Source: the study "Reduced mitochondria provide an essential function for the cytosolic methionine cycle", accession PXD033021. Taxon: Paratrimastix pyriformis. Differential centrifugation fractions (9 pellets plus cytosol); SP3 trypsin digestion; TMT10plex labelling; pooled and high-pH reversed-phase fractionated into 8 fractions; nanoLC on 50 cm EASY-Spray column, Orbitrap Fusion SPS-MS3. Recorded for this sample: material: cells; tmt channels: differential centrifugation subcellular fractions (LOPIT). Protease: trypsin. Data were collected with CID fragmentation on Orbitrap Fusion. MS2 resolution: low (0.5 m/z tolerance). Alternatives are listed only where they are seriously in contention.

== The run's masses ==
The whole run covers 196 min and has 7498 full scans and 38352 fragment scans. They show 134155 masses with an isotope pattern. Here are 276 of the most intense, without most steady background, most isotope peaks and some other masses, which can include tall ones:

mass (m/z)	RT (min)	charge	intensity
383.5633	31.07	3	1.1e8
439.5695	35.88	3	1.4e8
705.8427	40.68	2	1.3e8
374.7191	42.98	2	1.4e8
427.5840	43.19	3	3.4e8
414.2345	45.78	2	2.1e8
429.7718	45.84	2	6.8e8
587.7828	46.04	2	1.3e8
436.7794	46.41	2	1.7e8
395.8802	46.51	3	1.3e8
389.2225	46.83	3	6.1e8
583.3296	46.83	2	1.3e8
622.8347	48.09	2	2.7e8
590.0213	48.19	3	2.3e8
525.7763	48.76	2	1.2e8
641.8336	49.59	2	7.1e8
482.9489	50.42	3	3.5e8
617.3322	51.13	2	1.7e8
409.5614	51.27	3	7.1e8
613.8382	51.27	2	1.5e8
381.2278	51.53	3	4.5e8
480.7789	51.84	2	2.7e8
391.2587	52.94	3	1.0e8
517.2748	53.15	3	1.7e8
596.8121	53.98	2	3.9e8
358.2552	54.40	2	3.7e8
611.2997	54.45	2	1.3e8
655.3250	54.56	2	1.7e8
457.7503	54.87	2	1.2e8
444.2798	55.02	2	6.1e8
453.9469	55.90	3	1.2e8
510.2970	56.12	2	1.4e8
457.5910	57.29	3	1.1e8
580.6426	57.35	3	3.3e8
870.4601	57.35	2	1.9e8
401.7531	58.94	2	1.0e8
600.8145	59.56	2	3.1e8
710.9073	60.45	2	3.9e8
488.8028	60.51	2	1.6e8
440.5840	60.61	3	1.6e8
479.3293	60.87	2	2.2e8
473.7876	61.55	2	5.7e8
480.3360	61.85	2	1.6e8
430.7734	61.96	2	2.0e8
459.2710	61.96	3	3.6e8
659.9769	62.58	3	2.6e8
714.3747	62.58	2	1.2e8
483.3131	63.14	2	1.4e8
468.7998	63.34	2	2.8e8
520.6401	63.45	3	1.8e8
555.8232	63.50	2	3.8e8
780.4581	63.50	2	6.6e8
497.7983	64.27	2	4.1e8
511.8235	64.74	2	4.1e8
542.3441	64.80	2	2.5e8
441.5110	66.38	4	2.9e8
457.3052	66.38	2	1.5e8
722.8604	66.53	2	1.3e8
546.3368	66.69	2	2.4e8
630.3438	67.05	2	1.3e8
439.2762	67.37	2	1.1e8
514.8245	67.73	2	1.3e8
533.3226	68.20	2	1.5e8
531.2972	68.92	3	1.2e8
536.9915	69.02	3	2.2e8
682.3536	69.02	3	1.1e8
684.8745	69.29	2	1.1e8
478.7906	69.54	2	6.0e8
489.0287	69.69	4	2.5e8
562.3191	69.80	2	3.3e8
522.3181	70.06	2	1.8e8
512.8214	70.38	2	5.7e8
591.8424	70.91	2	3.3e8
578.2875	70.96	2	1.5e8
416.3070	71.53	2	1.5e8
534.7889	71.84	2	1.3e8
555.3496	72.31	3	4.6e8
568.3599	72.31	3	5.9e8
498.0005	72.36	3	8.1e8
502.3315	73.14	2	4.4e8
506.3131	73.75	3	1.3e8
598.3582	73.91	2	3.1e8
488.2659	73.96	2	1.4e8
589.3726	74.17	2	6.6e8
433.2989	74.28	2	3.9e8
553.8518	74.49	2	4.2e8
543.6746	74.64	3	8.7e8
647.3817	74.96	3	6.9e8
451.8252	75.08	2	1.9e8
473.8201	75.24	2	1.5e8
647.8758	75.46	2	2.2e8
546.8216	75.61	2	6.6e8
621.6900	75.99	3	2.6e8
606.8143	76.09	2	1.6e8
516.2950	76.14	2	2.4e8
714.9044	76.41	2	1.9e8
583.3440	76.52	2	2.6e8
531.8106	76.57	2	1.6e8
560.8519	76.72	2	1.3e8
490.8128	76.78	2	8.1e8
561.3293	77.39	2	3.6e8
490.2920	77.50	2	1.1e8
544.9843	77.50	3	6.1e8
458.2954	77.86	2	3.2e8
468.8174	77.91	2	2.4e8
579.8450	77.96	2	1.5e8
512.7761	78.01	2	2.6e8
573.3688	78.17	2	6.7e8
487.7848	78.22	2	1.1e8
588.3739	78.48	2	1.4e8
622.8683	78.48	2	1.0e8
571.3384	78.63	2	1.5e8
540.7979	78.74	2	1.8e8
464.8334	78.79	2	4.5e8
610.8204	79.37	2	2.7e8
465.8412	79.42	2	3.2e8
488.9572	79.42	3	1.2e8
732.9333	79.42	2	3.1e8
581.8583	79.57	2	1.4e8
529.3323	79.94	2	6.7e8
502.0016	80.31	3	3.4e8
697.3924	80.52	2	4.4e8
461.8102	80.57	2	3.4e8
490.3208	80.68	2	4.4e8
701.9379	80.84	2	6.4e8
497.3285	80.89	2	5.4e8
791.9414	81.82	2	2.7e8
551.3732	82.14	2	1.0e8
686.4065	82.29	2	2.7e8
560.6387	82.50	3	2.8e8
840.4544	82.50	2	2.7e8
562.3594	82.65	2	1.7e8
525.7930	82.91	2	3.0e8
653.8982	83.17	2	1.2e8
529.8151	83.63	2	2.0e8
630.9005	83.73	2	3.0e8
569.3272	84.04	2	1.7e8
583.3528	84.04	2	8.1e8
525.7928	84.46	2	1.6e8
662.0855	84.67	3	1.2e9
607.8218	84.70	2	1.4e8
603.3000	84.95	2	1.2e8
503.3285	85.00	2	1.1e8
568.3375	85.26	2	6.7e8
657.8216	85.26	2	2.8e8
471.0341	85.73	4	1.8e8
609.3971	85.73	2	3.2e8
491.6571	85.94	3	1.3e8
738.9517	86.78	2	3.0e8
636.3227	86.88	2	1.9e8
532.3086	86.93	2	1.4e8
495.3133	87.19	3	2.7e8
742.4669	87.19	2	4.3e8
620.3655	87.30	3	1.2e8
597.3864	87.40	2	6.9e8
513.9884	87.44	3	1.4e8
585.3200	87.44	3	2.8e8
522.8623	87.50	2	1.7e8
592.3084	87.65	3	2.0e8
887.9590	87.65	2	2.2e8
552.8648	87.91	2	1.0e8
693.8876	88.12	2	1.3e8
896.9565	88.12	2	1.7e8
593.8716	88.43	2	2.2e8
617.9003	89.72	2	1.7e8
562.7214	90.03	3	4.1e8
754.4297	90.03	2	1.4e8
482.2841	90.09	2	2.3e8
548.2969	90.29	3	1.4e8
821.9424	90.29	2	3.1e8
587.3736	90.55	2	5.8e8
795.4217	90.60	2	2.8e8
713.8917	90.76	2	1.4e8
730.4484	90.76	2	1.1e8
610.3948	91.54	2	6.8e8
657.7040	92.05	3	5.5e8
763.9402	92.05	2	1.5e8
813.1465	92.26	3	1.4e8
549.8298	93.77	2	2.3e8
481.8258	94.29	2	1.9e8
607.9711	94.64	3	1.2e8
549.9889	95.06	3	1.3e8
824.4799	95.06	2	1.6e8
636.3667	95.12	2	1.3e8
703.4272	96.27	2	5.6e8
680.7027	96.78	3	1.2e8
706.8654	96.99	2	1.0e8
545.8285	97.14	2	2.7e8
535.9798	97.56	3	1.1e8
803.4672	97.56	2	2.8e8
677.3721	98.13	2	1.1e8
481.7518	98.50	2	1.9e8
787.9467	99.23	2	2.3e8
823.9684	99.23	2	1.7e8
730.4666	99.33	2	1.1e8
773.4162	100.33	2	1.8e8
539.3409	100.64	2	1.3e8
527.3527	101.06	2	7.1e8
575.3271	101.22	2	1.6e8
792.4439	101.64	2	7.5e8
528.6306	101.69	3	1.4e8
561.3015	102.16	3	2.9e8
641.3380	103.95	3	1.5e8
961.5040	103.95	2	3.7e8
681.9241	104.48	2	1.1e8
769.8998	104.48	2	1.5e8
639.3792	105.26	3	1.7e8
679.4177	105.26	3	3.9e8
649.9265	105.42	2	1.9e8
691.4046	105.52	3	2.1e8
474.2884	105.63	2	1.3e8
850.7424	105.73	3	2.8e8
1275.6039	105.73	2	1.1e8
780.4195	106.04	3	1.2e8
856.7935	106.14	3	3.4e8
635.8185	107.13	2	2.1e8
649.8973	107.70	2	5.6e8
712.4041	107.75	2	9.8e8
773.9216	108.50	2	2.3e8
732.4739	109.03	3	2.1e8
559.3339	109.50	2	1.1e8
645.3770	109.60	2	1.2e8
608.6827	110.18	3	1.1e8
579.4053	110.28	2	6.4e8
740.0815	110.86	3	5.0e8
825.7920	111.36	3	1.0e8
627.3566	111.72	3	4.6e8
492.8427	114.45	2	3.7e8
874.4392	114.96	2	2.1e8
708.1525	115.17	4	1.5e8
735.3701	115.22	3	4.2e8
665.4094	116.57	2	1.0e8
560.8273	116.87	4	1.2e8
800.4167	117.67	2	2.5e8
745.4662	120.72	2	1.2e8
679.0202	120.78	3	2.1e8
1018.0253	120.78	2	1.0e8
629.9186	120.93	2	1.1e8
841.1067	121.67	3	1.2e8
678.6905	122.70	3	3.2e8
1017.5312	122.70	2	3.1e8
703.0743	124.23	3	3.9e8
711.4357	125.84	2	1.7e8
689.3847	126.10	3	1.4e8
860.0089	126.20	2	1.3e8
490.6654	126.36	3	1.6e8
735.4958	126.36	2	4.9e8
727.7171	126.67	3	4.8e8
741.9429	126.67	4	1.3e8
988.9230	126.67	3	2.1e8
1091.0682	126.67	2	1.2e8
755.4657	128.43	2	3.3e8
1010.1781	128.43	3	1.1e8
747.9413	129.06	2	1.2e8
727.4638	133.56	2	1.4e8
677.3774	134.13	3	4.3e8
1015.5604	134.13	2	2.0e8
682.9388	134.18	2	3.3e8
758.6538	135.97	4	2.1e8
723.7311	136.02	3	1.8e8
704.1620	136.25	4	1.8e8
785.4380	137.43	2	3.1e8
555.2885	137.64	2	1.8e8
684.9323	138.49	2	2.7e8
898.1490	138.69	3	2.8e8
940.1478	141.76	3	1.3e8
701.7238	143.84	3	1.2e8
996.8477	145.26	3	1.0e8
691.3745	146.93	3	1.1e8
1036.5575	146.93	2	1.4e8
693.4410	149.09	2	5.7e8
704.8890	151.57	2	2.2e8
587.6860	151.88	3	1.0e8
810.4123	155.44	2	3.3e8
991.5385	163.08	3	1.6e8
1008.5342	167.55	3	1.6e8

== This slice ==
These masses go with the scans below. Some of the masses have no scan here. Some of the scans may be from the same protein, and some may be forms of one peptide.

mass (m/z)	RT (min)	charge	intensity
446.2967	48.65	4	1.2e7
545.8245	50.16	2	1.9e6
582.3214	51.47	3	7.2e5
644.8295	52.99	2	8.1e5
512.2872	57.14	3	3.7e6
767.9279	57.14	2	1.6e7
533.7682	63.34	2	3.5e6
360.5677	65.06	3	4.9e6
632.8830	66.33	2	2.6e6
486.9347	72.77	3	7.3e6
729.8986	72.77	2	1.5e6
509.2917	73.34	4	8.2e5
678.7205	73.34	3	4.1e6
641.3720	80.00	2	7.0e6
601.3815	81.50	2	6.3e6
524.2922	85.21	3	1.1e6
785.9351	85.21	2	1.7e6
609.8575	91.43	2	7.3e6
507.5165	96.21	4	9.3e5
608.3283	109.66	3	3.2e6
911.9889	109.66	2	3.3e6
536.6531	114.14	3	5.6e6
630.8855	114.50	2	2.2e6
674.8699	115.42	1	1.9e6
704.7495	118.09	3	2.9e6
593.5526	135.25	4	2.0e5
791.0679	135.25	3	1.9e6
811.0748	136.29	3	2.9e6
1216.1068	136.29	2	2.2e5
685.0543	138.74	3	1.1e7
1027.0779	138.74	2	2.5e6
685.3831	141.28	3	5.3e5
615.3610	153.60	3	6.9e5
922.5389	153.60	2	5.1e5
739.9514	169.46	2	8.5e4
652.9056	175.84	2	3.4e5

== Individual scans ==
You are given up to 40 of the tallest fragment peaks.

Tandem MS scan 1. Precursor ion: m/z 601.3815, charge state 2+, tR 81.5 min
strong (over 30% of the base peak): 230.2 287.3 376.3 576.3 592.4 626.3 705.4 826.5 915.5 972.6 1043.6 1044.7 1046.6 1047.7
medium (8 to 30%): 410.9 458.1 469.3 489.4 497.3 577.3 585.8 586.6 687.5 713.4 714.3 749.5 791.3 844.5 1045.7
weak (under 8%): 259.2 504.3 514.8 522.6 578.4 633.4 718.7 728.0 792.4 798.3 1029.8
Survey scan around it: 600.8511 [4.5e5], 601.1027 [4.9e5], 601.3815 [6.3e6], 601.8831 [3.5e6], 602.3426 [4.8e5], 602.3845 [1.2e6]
Top hit: [+229.1629]-GPIESLK[+229.1629] 0.99
Protein: Signal recognition particle subunit SRP72 (PAPYR_2409, A0ABQ8UQB0)
What each peak is: 576.3 = y3, 915.5 = y6, 626.3 = b4, 592.4 = prec-H2O++, 376.3 = y1, 287.3 = b1, 705.4 = y4, 826.5 = b6, 497.3 = b3, 713.4 = b5, 469.3 = a3, 489.4 = y2, 687.5 = y4-H2O, 577.3 = y3 M+1, 259.2 = a1

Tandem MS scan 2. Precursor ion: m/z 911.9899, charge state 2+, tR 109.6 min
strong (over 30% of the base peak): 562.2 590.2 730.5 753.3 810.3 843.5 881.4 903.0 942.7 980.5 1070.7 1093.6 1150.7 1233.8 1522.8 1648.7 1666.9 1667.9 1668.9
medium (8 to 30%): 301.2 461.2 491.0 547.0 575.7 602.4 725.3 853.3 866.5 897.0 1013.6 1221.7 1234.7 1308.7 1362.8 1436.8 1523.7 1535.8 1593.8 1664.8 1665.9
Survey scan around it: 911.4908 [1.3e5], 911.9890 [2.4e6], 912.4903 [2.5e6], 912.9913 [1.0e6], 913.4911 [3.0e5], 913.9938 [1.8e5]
Top hit: [+229.1629]-AC[+57.0215]EYGAVLGASAGVLR 0.99
Protein: AP-1 complex subunit gamma (PAPYR_5154, A0ABQ8UI29)
What each peak is: 881.4 = b6, 980.5 = b7, 1233.8 = y13, 1070.7 = y12, 590.2 = b3, 843.5 = y9, 1093.6 = b8, 730.5 = y8, 903.0 = prec-H2O++, 1522.8 = y15, 753.3 = b4, 810.3 = b5, 942.7 = y10, 1648.7 = b15, 562.2 = a3, 1150.7 = b9, 1221.7 = b10, 461.2 = b2, 1535.8 = b14, 602.4 = y6, 1362.8 = y14, 725.3 = a4, 1234.7 = y13 M+1, 1013.6 = y11, 301.2 = b1, 1308.7 = b11, 1436.8 = b13, 853.3 = a6, 1523.7 = y15 M+1

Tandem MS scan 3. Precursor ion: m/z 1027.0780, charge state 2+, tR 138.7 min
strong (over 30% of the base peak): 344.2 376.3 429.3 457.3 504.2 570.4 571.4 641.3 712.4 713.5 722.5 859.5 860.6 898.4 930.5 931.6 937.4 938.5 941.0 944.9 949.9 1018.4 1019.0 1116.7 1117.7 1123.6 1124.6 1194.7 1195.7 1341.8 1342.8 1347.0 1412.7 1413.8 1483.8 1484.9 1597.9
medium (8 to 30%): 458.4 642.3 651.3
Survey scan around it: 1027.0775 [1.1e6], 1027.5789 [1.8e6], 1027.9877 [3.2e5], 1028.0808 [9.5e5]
Top hit: [+229.1629]-NLLAAFAGESQAFQK[+229.1629] 0.99
Protein: Rubrerythrin family protein (PAPYR_10151, A0ABQ8U6J6)
What each peak is: 712.4 = b5, 641.3 = b4, 1123.6 = y8, 570.4 = b3, 457.3 = b2, 859.5 = b6, 930.5 = b7, 1194.7 = y9, 937.4 = y6, 1341.8 = y10, 1483.8 = y12, 344.2 = b1, 713.5 = b5 M+1, 1018.4 = prec-H2O++, 429.3 = a2, 571.4 = b3 M+1, 1116.7 = b9, 1412.7 = y11, 722.5 = y4, 504.2 = y2, 376.3 = y1, 651.3 = y3, 642.3 = b4 M+1, 458.4 = b2 M+1

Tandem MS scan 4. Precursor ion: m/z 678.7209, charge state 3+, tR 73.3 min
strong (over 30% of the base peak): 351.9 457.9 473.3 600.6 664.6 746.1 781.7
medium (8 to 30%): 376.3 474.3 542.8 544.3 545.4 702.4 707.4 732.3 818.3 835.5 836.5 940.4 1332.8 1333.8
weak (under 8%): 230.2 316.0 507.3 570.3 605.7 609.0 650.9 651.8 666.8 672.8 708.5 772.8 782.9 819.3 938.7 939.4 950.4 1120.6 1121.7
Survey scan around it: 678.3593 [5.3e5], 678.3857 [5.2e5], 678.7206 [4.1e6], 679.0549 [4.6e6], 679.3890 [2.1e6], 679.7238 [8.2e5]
Top hit: [+229.1629]-K[+229.1629]DPDVADQYAPK[+229.1629] 0.99
Protein: AP-1 complex subunit gamma (PAPYR_5154, A0ABQ8UI29)
What each peak is: 600.6 = b7++, 351.9 = b2++, 781.7 = b10++, 473.3 = y2, 746.1 = b9++, 457.9 = b4++, 664.6 = b8++, 544.3 = y3, 474.3 = y2 M+1, 835.5 = y5, 707.4 = y4, 1332.8 = y10, 545.4 = y3 M+1, 376.3 = y1, 836.5 = y5 M+1, 542.8 = b6++, 702.4 = b2, 1120.6 = y8, 507.3 = b5++, 708.5 = y4 M+1, 672.8 = prec-H2O+++, 666.8 = y10++, 950.4 = y6

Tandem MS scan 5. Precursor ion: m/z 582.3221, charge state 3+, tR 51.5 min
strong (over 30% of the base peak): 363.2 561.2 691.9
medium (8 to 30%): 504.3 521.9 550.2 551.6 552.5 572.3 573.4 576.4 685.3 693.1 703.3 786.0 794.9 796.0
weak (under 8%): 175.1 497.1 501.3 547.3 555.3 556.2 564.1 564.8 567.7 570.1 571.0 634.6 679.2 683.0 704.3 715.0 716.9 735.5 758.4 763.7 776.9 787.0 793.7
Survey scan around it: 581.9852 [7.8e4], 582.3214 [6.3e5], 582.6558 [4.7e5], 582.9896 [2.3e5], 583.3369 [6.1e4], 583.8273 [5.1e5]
Top hit: [+229.1629]-SAIALSNRPQDSTR 0.99
Protein: Signal recognition particle subunit SRP72 (PAPYR_2409, A0ABQ8UQB0)
What each peak is: 691.9 = b11++, 561.2 = b9-H2O++, 363.2 = y3, 576.4 = prec-H2O+++, 572.3 = b4, 521.9 = b8++ or y9-H2O++, 703.3 = y6, 786.0 = b13++, 685.3 = b5 or y6-H2O, 501.3 = b3, 735.5 = b12++, 776.9 = b13-H2O++, 679.2 = y12++, 175.1 = y1, 704.3 = y6 M+1, 715.0 = y13++

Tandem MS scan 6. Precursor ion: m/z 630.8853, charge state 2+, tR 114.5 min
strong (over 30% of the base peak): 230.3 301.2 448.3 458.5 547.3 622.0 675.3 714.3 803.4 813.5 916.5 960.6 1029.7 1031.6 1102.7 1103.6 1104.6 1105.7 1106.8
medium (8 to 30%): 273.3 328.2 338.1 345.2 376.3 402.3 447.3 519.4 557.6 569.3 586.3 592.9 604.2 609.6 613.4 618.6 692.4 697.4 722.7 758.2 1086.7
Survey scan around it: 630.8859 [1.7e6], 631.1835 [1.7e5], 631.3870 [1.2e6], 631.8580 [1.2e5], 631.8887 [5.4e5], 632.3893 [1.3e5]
Top hit: [+229.1629]-AFVQQLLGR 0.99
Protein: Signal recognition particle subunit SRP72 (PAPYR_2409, A0ABQ8UQB0)
What each peak is: 960.6 = y8, 803.4 = b5, 916.5 = b6, 448.3 = b2, 547.3 = b3, 622.0 = prec-H2O++, 813.5 = y7, 301.2 = b1, 675.3 = b4, 714.3 = y6, 1029.7 = b7, 273.3 = a1, 1086.7 = b8, 586.3 = y5, 345.2 = y3, 569.3 = y5-NH3, 519.4 = a3, 697.4 = y6-NH3, 328.2 = y3-NH3

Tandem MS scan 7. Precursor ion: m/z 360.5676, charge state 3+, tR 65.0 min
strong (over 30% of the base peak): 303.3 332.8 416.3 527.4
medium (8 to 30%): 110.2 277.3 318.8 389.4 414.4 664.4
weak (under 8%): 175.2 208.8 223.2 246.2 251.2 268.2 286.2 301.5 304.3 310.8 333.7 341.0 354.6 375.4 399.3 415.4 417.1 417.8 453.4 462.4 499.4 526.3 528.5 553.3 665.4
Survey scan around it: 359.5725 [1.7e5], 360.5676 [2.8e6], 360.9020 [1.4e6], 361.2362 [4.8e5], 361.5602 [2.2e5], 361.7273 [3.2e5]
Top hit: [+229.1629]-ALLHIGAR 0.99
Protein: Signal recognition particle subunit SRP72 (PAPYR_2409, A0ABQ8UQB0)
What each peak is: 332.8 = b4++, 527.4 = b3, 416.3 = y4, 303.3 = y3, 277.3 = y5++, 110.2 = H immonium, 389.4 = b5++, 414.4 = b2, 664.4 = b4, 417.1 = y4 M+1, 528.5 = b3 M+1, 553.3 = y5, 417.8 = b6++, 175.2 = y1, 301.5 = b1, 223.2 = y6+++, 415.4 = b2 M+1, 665.4 = b4 M+1

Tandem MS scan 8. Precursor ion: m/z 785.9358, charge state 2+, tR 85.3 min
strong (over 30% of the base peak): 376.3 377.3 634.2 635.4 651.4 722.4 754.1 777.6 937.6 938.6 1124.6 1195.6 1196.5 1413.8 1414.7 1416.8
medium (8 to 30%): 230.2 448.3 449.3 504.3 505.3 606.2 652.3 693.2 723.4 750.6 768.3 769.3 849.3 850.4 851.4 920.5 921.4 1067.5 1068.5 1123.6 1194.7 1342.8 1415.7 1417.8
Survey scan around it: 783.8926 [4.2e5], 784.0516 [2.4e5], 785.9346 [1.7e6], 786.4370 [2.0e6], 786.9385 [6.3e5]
Against scan 3, the neutral mass is about 482.28 Da lighter. Shared peaks include that scan's y1, y2, y3, y4, y6, y8 and y9. Shifted by that mass: that scan's b6 to 377.3 (b1 here), b7 to 448.3 (b2 here), b9 to 634.2 (b4 here).
Top hit: [+229.1629]-FAGESQAFQK[+229.1629] 0.99
Protein: Rubrerythrin family protein (PAPYR_10151, A0ABQ8U6J6)
What each peak is: 1195.6 = b9, 377.3 = b1, 937.6 = y6, 634.2 = b4, 376.3 = y1, 722.4 = y4, 651.4 = y3, 1196.5 = b9 M+1, 850.4 = y5, 448.3 = b2, 1123.6 = y8, 920.5 = b7, 504.3 = y2, 505.3 = b3, 851.4 = y5 M+1, 1067.5 = b8, 921.4 = b7 M+1, 1194.7 = y9, 723.4 = y4 M+1, 849.3 = b6

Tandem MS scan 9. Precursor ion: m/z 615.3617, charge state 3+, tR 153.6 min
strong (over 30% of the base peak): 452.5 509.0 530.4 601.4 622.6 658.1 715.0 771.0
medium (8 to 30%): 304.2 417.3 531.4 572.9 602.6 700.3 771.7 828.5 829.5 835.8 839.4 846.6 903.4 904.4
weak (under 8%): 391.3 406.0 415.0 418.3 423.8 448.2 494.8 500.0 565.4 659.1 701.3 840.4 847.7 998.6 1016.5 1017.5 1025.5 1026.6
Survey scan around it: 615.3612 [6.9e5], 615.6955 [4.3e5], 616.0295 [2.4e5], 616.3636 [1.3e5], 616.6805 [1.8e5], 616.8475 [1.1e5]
Top hit: [+229.1629]-FAPGLMGIQVAILER 0.99
Protein: Signal recognition particle subunit SRP72 (PAPYR_2409, A0ABQ8UQB0)
What each peak is: 658.1 = b11++, 509.0 = b8++, 601.4 = y5, 622.6 = b10++, 530.4 = y4, 452.5 = b7++, 771.0 = b13++, 417.3 = y3, 828.5 = y7, 304.2 = y2, 903.4 = b7, 700.3 = y6, 829.5 = y7 M+1, 835.8 = b14++, 846.6 = b6, 572.9 = b9++, 531.4 = y4 M+1, 701.3 = y6 M+1, 1016.5 = b8, 565.4 = y10++, 418.3 = y3 M+1, 415.0 = y7++, 1017.5 = b8 M+1, 448.2 = b2, 847.7 = b6 M+1

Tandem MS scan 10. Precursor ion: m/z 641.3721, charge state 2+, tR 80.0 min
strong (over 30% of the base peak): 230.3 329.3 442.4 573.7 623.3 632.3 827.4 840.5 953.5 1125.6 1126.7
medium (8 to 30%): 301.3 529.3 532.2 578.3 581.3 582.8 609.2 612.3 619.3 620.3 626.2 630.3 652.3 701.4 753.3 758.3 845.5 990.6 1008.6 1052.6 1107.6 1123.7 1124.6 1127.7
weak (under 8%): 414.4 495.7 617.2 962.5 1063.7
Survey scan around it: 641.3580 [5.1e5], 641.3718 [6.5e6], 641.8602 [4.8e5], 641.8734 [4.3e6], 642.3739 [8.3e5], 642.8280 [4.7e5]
Top hit: [+229.1629]-VLSTAGSYVR 0.99
Protein: AP-1 complex subunit gamma (PAPYR_5154, A0ABQ8UI29)
What each peak is: 953.5 = y9, 632.3 = prec-H2O++, 840.5 = y8, 442.4 = b2, 329.3 = b1, 827.4 = b7-H2O, 1107.6 = b9, 845.5 = b7, 1008.6 = b8, 301.3 = a1, 753.3 = y7, 990.6 = b8-H2O, 529.3 = b3, 630.3 = b4, 581.3 = y5, 652.3 = y6, 701.4 = b5, 758.3 = b6, 612.3 = b4-H2O, 414.4 = a2

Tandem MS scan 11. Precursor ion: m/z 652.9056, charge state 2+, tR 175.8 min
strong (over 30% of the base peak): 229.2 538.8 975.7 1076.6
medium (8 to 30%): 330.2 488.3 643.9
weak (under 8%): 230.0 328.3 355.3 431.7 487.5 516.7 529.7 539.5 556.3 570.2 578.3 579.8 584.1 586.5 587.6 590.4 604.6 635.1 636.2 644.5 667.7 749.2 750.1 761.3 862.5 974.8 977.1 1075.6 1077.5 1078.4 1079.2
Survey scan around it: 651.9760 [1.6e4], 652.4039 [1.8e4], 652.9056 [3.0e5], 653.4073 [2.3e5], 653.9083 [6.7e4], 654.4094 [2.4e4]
Top hit: [+229.1629]-GTFTLLITPL 0.99
Protein: Protein kinase domain-containing protein (PAPYR_13102, A0ABQ8U526)
What each peak is: 1076.6 = b8, 229.2 = y2, 975.7 = b7, 330.2 = y3, 643.9 = prec-H2O++, 862.5 = b6, 1077.5 = b8 M+1, 636.2 = b4, 556.3 = y5

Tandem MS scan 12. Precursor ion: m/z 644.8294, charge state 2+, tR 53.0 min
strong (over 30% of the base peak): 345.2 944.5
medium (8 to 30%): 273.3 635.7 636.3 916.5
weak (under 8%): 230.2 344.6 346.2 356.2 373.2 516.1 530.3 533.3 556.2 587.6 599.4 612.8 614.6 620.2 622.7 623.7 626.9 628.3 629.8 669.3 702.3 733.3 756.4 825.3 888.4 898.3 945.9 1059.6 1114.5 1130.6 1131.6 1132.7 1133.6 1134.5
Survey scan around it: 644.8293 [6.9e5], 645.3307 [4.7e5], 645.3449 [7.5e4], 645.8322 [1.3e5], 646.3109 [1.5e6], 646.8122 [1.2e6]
Top hit: [+229.1629]-DPNISC[+57.0215]PTR 0.99
Protein: Membrane-associated DHHC5a zinc finger protein (PAPYR_6088, A0ABQ8UJ68)
What each peak is: 944.5 = y8, 345.2 = b1, 916.5 = b6, 635.7 = prec-H2O++, 356.2 = y3-NH3, 756.4 = b5, 620.2 = y5, 556.2 = b3, 669.3 = b4, 373.2 = y3, 888.4 = a6, 1114.5 = b8, 533.3 = y4, 733.3 = y6

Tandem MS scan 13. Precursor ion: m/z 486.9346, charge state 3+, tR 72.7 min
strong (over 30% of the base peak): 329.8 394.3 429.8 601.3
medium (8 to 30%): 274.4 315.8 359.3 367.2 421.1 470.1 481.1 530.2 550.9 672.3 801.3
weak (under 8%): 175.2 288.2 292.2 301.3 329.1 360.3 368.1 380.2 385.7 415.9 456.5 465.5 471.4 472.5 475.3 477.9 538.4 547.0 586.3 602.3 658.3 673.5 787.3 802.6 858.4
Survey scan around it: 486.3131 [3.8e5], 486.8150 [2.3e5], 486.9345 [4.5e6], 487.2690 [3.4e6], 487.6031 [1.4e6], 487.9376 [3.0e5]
Top hit: [+229.1629]-HYQEALEALR 0.99
Protein: Rubrerythrin family protein (PAPYR_10151, A0ABQ8U6J6)
What each peak is: 429.8 = b5++, 394.3 = b4++, 329.8 = b3++, 601.3 = y5, 481.1 = prec-H2O+++, 672.3 = y6, 801.3 = y7, 359.3 = y3, 367.2 = b1, 530.2 = b2, 550.9 = b7++, 421.1 = b5-H2O++ or b5-NH3++, 175.2 = y1, 586.3 = b8++, 858.4 = b5, 602.3 = y5 M+1, 547.0 = y9++, 673.5 = y6 M+1, 288.2 = y2, 658.3 = b3, 292.2 = y5-H2O++, 368.1 = b1 M+1, 301.3 = y5++, 787.3 = b4, 360.3 = y3 M+1

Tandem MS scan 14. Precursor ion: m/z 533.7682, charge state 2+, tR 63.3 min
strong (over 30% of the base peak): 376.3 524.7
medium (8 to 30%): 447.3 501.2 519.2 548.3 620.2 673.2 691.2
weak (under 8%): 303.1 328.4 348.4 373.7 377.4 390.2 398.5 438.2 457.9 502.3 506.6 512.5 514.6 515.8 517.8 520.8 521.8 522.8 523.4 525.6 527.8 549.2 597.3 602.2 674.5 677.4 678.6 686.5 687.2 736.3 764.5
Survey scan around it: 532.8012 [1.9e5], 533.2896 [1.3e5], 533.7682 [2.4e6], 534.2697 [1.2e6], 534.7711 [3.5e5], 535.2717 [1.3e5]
Top hit: [+42.0106]-MESETAK[+229.1629] 0.99
Protein: Rubrerythrin family protein (PAPYR_10151, A0ABQ8U6J6)
What each peak is: 524.7 = prec-H2O++, 376.3 = y1, 548.3 = y3, 447.3 = y2, 673.2 = b6-H2O, 691.2 = b6, 519.2 = b4, 620.2 = b5, 501.2 = b4-H2O, 764.5 = y5, 303.1 = b2, 549.2 = y3 M+1, 677.4 = y4, 390.2 = b3, 502.3 = b4-H2O M+1, 377.4 = y1 M+1

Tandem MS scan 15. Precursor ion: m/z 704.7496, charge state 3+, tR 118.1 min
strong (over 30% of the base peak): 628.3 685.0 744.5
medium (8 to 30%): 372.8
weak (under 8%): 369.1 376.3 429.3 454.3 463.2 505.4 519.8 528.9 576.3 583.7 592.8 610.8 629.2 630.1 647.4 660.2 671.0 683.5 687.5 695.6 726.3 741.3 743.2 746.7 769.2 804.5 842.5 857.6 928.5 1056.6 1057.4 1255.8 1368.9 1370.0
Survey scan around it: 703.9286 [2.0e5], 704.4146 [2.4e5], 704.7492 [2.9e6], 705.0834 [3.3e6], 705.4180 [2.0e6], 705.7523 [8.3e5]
Top hit: [+229.1629]-TPEALTTLQAIPAAEK[+229.1629] 0.99
Protein: Signal recognition particle subunit SRP72 (PAPYR_2409, A0ABQ8UQB0)
What each peak is: 685.0 = b11++, 744.5 = y5, 628.3 = b4 or b10++, 372.8 = y5++, 1368.9 = b11, 857.6 = y6, 592.8 = b9++, 505.4 = y2, 376.3 = y1, 743.2 = y12++, 804.5 = b14++, 928.5 = y7, 741.3 = b5, 647.4 = y4, 1370.0 = b11 M+1, 842.5 = b6

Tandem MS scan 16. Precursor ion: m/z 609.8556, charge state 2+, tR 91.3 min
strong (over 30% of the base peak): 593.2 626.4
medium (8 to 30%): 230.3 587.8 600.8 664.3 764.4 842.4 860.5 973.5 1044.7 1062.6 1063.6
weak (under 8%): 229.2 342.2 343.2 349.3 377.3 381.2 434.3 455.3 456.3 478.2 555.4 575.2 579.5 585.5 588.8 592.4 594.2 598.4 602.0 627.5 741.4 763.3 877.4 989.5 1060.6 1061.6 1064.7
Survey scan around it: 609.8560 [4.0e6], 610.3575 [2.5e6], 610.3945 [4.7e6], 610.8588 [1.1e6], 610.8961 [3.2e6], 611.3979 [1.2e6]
Top hit: [+229.1629]-FTDAPVLAR 0.99
Protein: AP-1 complex subunit gamma (PAPYR_5154, A0ABQ8UI29)
What each peak is: 626.4 = y6, 593.2 = b3, 860.5 = b6, 664.3 = b4, 842.4 = y8 or b6-H2O, 600.8 = prec-H2O++, 1044.7 = b8, 973.5 = b7, 377.3 = b1, 627.5 = y6 M+1, 594.2 = b3 M+1, 342.2 = y3-NH3, 741.4 = y7, 555.4 = y5, 229.2 = y2-NH3, 478.2 = b2, 349.3 = a1, 575.2 = b3-H2O

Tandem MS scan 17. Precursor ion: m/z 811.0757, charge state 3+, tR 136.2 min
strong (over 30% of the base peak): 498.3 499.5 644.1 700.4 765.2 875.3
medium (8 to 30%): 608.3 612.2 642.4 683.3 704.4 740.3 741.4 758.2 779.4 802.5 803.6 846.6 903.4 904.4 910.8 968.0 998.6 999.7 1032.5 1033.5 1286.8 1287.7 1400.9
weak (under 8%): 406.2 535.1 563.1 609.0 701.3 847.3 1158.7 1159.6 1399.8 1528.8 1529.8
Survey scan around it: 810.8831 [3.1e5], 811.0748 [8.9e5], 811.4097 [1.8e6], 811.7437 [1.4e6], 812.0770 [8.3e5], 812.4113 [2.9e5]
Top hit: [+229.1629]-IWLC[+57.0215]PVC[+57.0215]GAIEYGANPPER 0.99
Protein: Rubrerythrin family protein (PAPYR_10151, A0ABQ8U6J6)
What each peak is: 498.3 = y4, 644.1 = b9++, 875.3 = b13++, 700.4 = b10++, 765.2 = b11++, 910.8 = b14++, 740.3 = y7, 802.5 = b4, 968.0 = b15++, 846.6 = b12++, 612.2 = y5, 1032.5 = y9, 998.6 = b6, 903.4 = y8, 683.3 = y6, 1286.8 = b9, 741.4 = y7 M+1, 1033.5 = y9 M+1, 642.4 = b3, 803.6 = b4 M+1, 999.7 = b6 M+1, 1287.7 = b9 M+1, 1399.8 = b10, 1158.7 = b7, 609.0 = y11++, 1528.8 = b11, 1529.8 = b11 M+1, 1159.6 = b7 M+1

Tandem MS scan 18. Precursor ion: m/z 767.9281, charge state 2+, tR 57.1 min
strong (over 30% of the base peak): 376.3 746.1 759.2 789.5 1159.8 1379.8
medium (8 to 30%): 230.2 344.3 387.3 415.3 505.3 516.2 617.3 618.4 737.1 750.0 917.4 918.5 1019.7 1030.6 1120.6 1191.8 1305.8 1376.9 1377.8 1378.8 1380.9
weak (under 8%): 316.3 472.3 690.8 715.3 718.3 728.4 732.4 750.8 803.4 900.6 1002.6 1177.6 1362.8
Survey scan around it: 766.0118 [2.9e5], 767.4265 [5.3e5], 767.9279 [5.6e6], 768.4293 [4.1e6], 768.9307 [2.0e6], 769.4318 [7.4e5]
Top hit: [+229.1629]-NATTEGNLEK[+229.1629] 0.99
Protein: Rubrerythrin family protein (PAPYR_10151, A0ABQ8U6J6)
What each peak is: 759.2 = prec-H2O++, 789.5 = y5, 1159.8 = b9, 376.3 = y1, 1019.7 = y7, 1120.6 = y8, 918.5 = y6, 1191.8 = y9, 344.3 = b1, 516.2 = b3, 415.3 = b2, 505.3 = y2, 1030.6 = b8, 917.4 = b7, 618.4 = y3, 617.3 = b4, 387.3 = a2, 732.4 = y4, 728.4 = b5-H2O, 803.4 = b6, 718.3 = a5, 715.3 = y4-NH3, 316.3 = a1

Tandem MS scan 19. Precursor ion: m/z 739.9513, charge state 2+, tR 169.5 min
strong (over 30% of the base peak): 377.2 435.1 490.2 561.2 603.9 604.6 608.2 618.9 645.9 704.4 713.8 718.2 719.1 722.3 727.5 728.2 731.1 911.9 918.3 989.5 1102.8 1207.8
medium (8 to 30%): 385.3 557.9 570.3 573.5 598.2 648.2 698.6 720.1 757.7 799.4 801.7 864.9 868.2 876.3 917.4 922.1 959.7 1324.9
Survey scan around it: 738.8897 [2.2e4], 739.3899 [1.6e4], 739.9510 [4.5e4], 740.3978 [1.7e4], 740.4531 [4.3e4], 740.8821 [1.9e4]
Top hit: [+229.1629]-FLATLTAFLPR 0.95
Protein: Vacuolar protein sorting-associated protein 8 (PAPYR_3820, A0ABQ8ULM2)
What each peak is: 989.5 = y9, 1102.8 = y10, 561.2 = b3, 704.4 = y6, 918.3 = y8, 490.2 = b2, 1207.8 = b9, 731.1 = prec-H2O++, 377.2 = b1, 385.3 = y3, 876.3 = b6, 799.4 = y7-H2O

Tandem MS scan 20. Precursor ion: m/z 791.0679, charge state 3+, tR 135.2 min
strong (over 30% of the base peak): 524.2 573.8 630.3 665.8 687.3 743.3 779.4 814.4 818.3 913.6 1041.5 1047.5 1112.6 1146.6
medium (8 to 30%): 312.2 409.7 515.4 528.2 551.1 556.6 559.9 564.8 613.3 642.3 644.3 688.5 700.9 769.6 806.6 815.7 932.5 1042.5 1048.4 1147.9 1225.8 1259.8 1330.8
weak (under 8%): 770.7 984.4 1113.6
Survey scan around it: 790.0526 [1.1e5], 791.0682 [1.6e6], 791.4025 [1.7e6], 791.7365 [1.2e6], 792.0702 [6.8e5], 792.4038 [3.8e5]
Top hit: [+229.1629]-AASDLMNDVLAQVATNTDHR 0.99
Protein: AP-1 complex subunit gamma (PAPYR_5154, A0ABQ8UI29)
What each peak is: 814.4 = y7, 779.4 = b13++, 630.3 = b10++, 1146.6 = b9, 913.6 = y8 or b16-H2O++, 687.3 = b5, 1047.5 = b8, 1112.6 = y10, 743.3 = y6, 1041.5 = y9, 818.3 = b6, 665.8 = b11++, 312.2 = y2, 1330.8 = b11, 1259.8 = b10, 1225.8 = y11, 642.3 = y5, 1048.4 = b8 M+1, 932.5 = b7, 409.7 = y11+++ or b6++, 613.3 = y11++, 688.5 = b5 M+1, 528.2 = y4, 1042.5 = y9 M+1, 1113.6 = y10 M+1

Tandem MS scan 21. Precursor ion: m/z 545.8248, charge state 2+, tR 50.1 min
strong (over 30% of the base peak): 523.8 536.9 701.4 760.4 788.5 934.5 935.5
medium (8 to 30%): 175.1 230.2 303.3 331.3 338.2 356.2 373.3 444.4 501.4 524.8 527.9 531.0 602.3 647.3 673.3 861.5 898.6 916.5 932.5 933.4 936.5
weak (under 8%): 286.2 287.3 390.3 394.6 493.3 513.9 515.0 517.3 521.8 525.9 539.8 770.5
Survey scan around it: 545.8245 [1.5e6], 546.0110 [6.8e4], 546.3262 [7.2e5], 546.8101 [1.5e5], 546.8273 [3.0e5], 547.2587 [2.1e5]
Top hit: [+229.1629]-TLTGVSQR 0.99
Protein: START domain (PAPYR_6544, A0ABQ8UHF5)
What each peak is: 536.9 = prec-H2O++, 701.4 = b5, 760.4 = y7, 788.5 = b6, 602.3 = b4, 916.5 = b7, 647.3 = y6, 444.4 = b2, 331.3 = b1, 175.1 = y1, 898.6 = b7-H2O, 373.3 = y3-NH3, 303.3 = y2 or a1, 286.2 = y2-NH3, 770.5 = b6-H2O, 390.3 = y3, 517.3 = a3

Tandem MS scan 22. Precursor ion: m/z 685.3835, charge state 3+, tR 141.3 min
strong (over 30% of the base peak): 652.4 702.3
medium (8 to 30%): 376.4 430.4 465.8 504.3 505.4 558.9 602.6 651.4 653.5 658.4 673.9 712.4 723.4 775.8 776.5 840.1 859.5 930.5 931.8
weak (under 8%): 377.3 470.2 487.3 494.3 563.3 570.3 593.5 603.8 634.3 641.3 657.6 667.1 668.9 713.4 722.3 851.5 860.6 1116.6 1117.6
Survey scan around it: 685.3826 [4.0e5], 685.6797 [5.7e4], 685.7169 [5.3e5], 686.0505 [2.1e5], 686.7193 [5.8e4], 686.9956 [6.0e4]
Against scan 3, this peptide measures about 0.99 Da heavier. Recurring here: scan 3's b5, b6, b7, b9, y1, y2, y3 and y4.
Top hit: [+229.1629]-NLLAAFAGESQ[+0.9840]AFQK[+229.1629] 0.85 / [+229.1629]-NLLAAFAGESQAFQ[+0.9840]K[+229.1629] 0.10
Protein: Rubrerythrin family protein (PAPYR_10151, A0ABQ8U6J6)
What each peak is, taking the likeliest candidate: 702.3 = b12++, 376.4 = y1, 504.3 = y2, 558.9 = b9++, 651.4 = y3, 775.8 = b13++, 712.4 = b5, 465.8 = b7++, 602.6 = b10++, 859.5 = b6, 430.4 = b6++, 840.1 = b14++, 930.5 = b7, 377.3 = y1 M+1, 494.3 = b8++, 634.3 = y3-NH3, 722.3 = y4, 1116.6 = b9, 641.3 = b4, 563.3 = y8++, 570.3 = b3, 593.5 = b10-H2O++, 851.5 = y5, 713.4 = b5 M+1, 487.3 = y2-NH3

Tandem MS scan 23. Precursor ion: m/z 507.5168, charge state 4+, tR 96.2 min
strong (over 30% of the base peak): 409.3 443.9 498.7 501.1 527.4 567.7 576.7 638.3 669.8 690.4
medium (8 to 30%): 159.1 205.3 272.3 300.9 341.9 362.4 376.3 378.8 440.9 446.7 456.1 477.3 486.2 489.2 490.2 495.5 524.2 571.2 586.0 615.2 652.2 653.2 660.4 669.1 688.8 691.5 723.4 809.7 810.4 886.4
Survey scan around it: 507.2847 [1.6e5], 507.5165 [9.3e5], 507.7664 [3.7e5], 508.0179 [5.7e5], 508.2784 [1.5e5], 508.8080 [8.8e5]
Top hit: [+229.1629]-ILAYWQHYAQDHPR 0.99
Protein: Protein kinase domain-containing protein (PAPYR_13102, A0ABQ8U526)
What each peak is: 690.4 = b4, 527.4 = b3, 576.7 = y9++, 669.8 = y10++, 409.3 = y3, 501.1 = y11+++, 443.9 = y7++, 272.3 = y2, 691.5 = b4 M+1, 446.7 = y10+++, 652.2 = y5, 571.2 = b7++, 660.4 = y10-H2O++, 810.4 = b11++, 159.1 = W immonium, 524.2 = y4, 688.8 = b9++, 886.4 = y7, 341.9 = y8+++, 205.3 = y3++, 362.4 = y6++, 723.4 = y6

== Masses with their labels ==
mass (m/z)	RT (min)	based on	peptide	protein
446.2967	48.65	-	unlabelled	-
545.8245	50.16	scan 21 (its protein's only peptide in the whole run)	[+229.1629]-TLTGVSQR	START domain (A0ABQ8UHF5) (rests on one peptide)
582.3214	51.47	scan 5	[+229.1629]-SAIALSNRPQDSTR	Signal recognition particle subunit SRP72 (A0ABQ8UQB0)
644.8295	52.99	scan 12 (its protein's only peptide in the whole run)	[+229.1629]-DPNISC[+57.0215]PTR	Membrane-associated DHHC5a zinc finger protein (A0ABQ8UJ68) (rests on one peptide)
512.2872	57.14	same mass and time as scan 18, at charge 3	[+229.1629]-NATTEGNLEK[+229.1629]	Rubrerythrin family protein (A0ABQ8U6J6)
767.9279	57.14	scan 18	[+229.1629]-NATTEGNLEK[+229.1629]	Rubrerythrin family protein (A0ABQ8U6J6)
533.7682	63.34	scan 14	[+42.0106]-MESETAK[+229.1629]	Rubrerythrin family protein (A0ABQ8U6J6)
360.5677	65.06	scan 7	[+229.1629]-ALLHIGAR	Signal recognition particle subunit SRP72 (A0ABQ8UQB0)
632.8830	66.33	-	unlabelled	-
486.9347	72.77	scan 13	[+229.1629]-HYQEALEALR	Rubrerythrin family protein (A0ABQ8U6J6)
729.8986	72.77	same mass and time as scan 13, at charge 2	[+229.1629]-HYQEALEALR	Rubrerythrin family protein (A0ABQ8U6J6)
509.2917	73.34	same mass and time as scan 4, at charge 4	[+229.1629]-K[+229.1629]DPDVADQYAPK[+229.1629]	AP-1 complex subunit gamma (A0ABQ8UI29)
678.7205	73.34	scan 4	[+229.1629]-K[+229.1629]DPDVADQYAPK[+229.1629]	AP-1 complex subunit gamma (A0ABQ8UI29)
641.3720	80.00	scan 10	[+229.1629]-VLSTAGSYVR	AP-1 complex subunit gamma (A0ABQ8UI29)
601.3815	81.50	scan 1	[+229.1629]-GPIESLK[+229.1629]	Signal recognition particle subunit SRP72 (A0ABQ8UQB0)
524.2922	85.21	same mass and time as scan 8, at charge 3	[+229.1629]-FAGESQAFQK[+229.1629]	Rubrerythrin family protein (A0ABQ8U6J6)
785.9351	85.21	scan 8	[+229.1629]-FAGESQAFQK[+229.1629]	Rubrerythrin family protein (A0ABQ8U6J6)
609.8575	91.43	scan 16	[+229.1629]-FTDAPVLAR	AP-1 complex subunit gamma (A0ABQ8UI29)
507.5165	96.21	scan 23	[+229.1629]-ILAYWQHYAQDHPR	Protein kinase domain-containing protein (A0ABQ8U526)
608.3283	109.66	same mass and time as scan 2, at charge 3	[+229.1629]-AC[+57.0215]EYGAVLGASAGVLR	AP-1 complex subunit gamma (A0ABQ8UI29)
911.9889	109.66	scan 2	[+229.1629]-AC[+57.0215]EYGAVLGASAGVLR	AP-1 complex subunit gamma (A0ABQ8UI29)
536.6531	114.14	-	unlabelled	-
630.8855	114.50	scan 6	[+229.1629]-AFVQQLLGR	Signal recognition particle subunit SRP72 (A0ABQ8UQB0)
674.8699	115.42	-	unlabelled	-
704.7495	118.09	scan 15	[+229.1629]-TPEALTTLQAIPAAEK[+229.1629]	Signal recognition particle subunit SRP72 (A0ABQ8UQB0)
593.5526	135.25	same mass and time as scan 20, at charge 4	[+229.1629]-AASDLMNDVLAQVATNTDHR	AP-1 complex subunit gamma (A0ABQ8UI29)
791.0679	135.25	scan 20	[+229.1629]-AASDLMNDVLAQVATNTDHR	AP-1 complex subunit gamma (A0ABQ8UI29)
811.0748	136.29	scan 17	[+229.1629]-IWLC[+57.0215]PVC[+57.0215]GAIEYGANPPER	Rubrerythrin family protein (A0ABQ8U6J6)
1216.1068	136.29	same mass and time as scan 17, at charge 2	[+229.1629]-IWLC[+57.0215]PVC[+57.0215]GAIEYGANPPER	Rubrerythrin family protein (A0ABQ8U6J6)
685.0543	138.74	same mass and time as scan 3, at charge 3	[+229.1629]-NLLAAFAGESQAFQK[+229.1629]	Rubrerythrin family protein (A0ABQ8U6J6)
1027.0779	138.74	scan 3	[+229.1629]-NLLAAFAGESQAFQK[+229.1629]	Rubrerythrin family protein (A0ABQ8U6J6)
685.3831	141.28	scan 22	[+229.1629]-NLLAAFAGESQ[+0.9840]AFQK[+229.1629] (site uncertain)	Rubrerythrin family protein (A0ABQ8U6J6)
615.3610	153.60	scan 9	[+229.1629]-FAPGLMGIQVAILER	Signal recognition particle subunit SRP72 (A0ABQ8UQB0)
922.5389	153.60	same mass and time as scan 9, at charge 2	[+229.1629]-FAPGLMGIQVAILER	Signal recognition particle subunit SRP72 (A0ABQ8UQB0)
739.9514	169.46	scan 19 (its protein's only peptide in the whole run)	[+229.1629]-FLATLTAFLPR	Vacuolar protein sorting-associated protein 8 (A0ABQ8ULM2) (rests on one peptide)
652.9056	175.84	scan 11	[+229.1629]-GTFTLLITPL	Protein kinase domain-containing protein (A0ABQ8U526)

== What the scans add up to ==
- Scans 1, 5, 6, 7, 9 and 15: 6 peptides of Signal recognition particle subunit SRP72 (PAPYR_2409, A0ABQ8UQB0). These scans cover residues 88-103, 147-160, 224-232, 270-276, 303-310 and 405-419 of its 685 residues.
- Scans 2, 4, 10, 16 and 20: 5 peptides of AP-1 complex subunit gamma (PAPYR_5154, A0ABQ8UI29). These scans cover residues 190-201, 255-274, 466-475, 609-617 and 637-652 of its 689 residues.
- Scans 3, 8, 13, 14, 17, 18 and 22: 6 peptides of Rubrerythrin family protein (PAPYR_10151, A0ABQ8U6J6). These scans cover residues 1-22, 63-72, 117-126 and 137-155 of its 170 residues.
- Scans 11 and 23: 2 peptides of Protein kinase domain-containing protein (PAPYR_13102, A0ABQ8U526). These scans cover residues 326-335 and 455-468 of its 507 residues.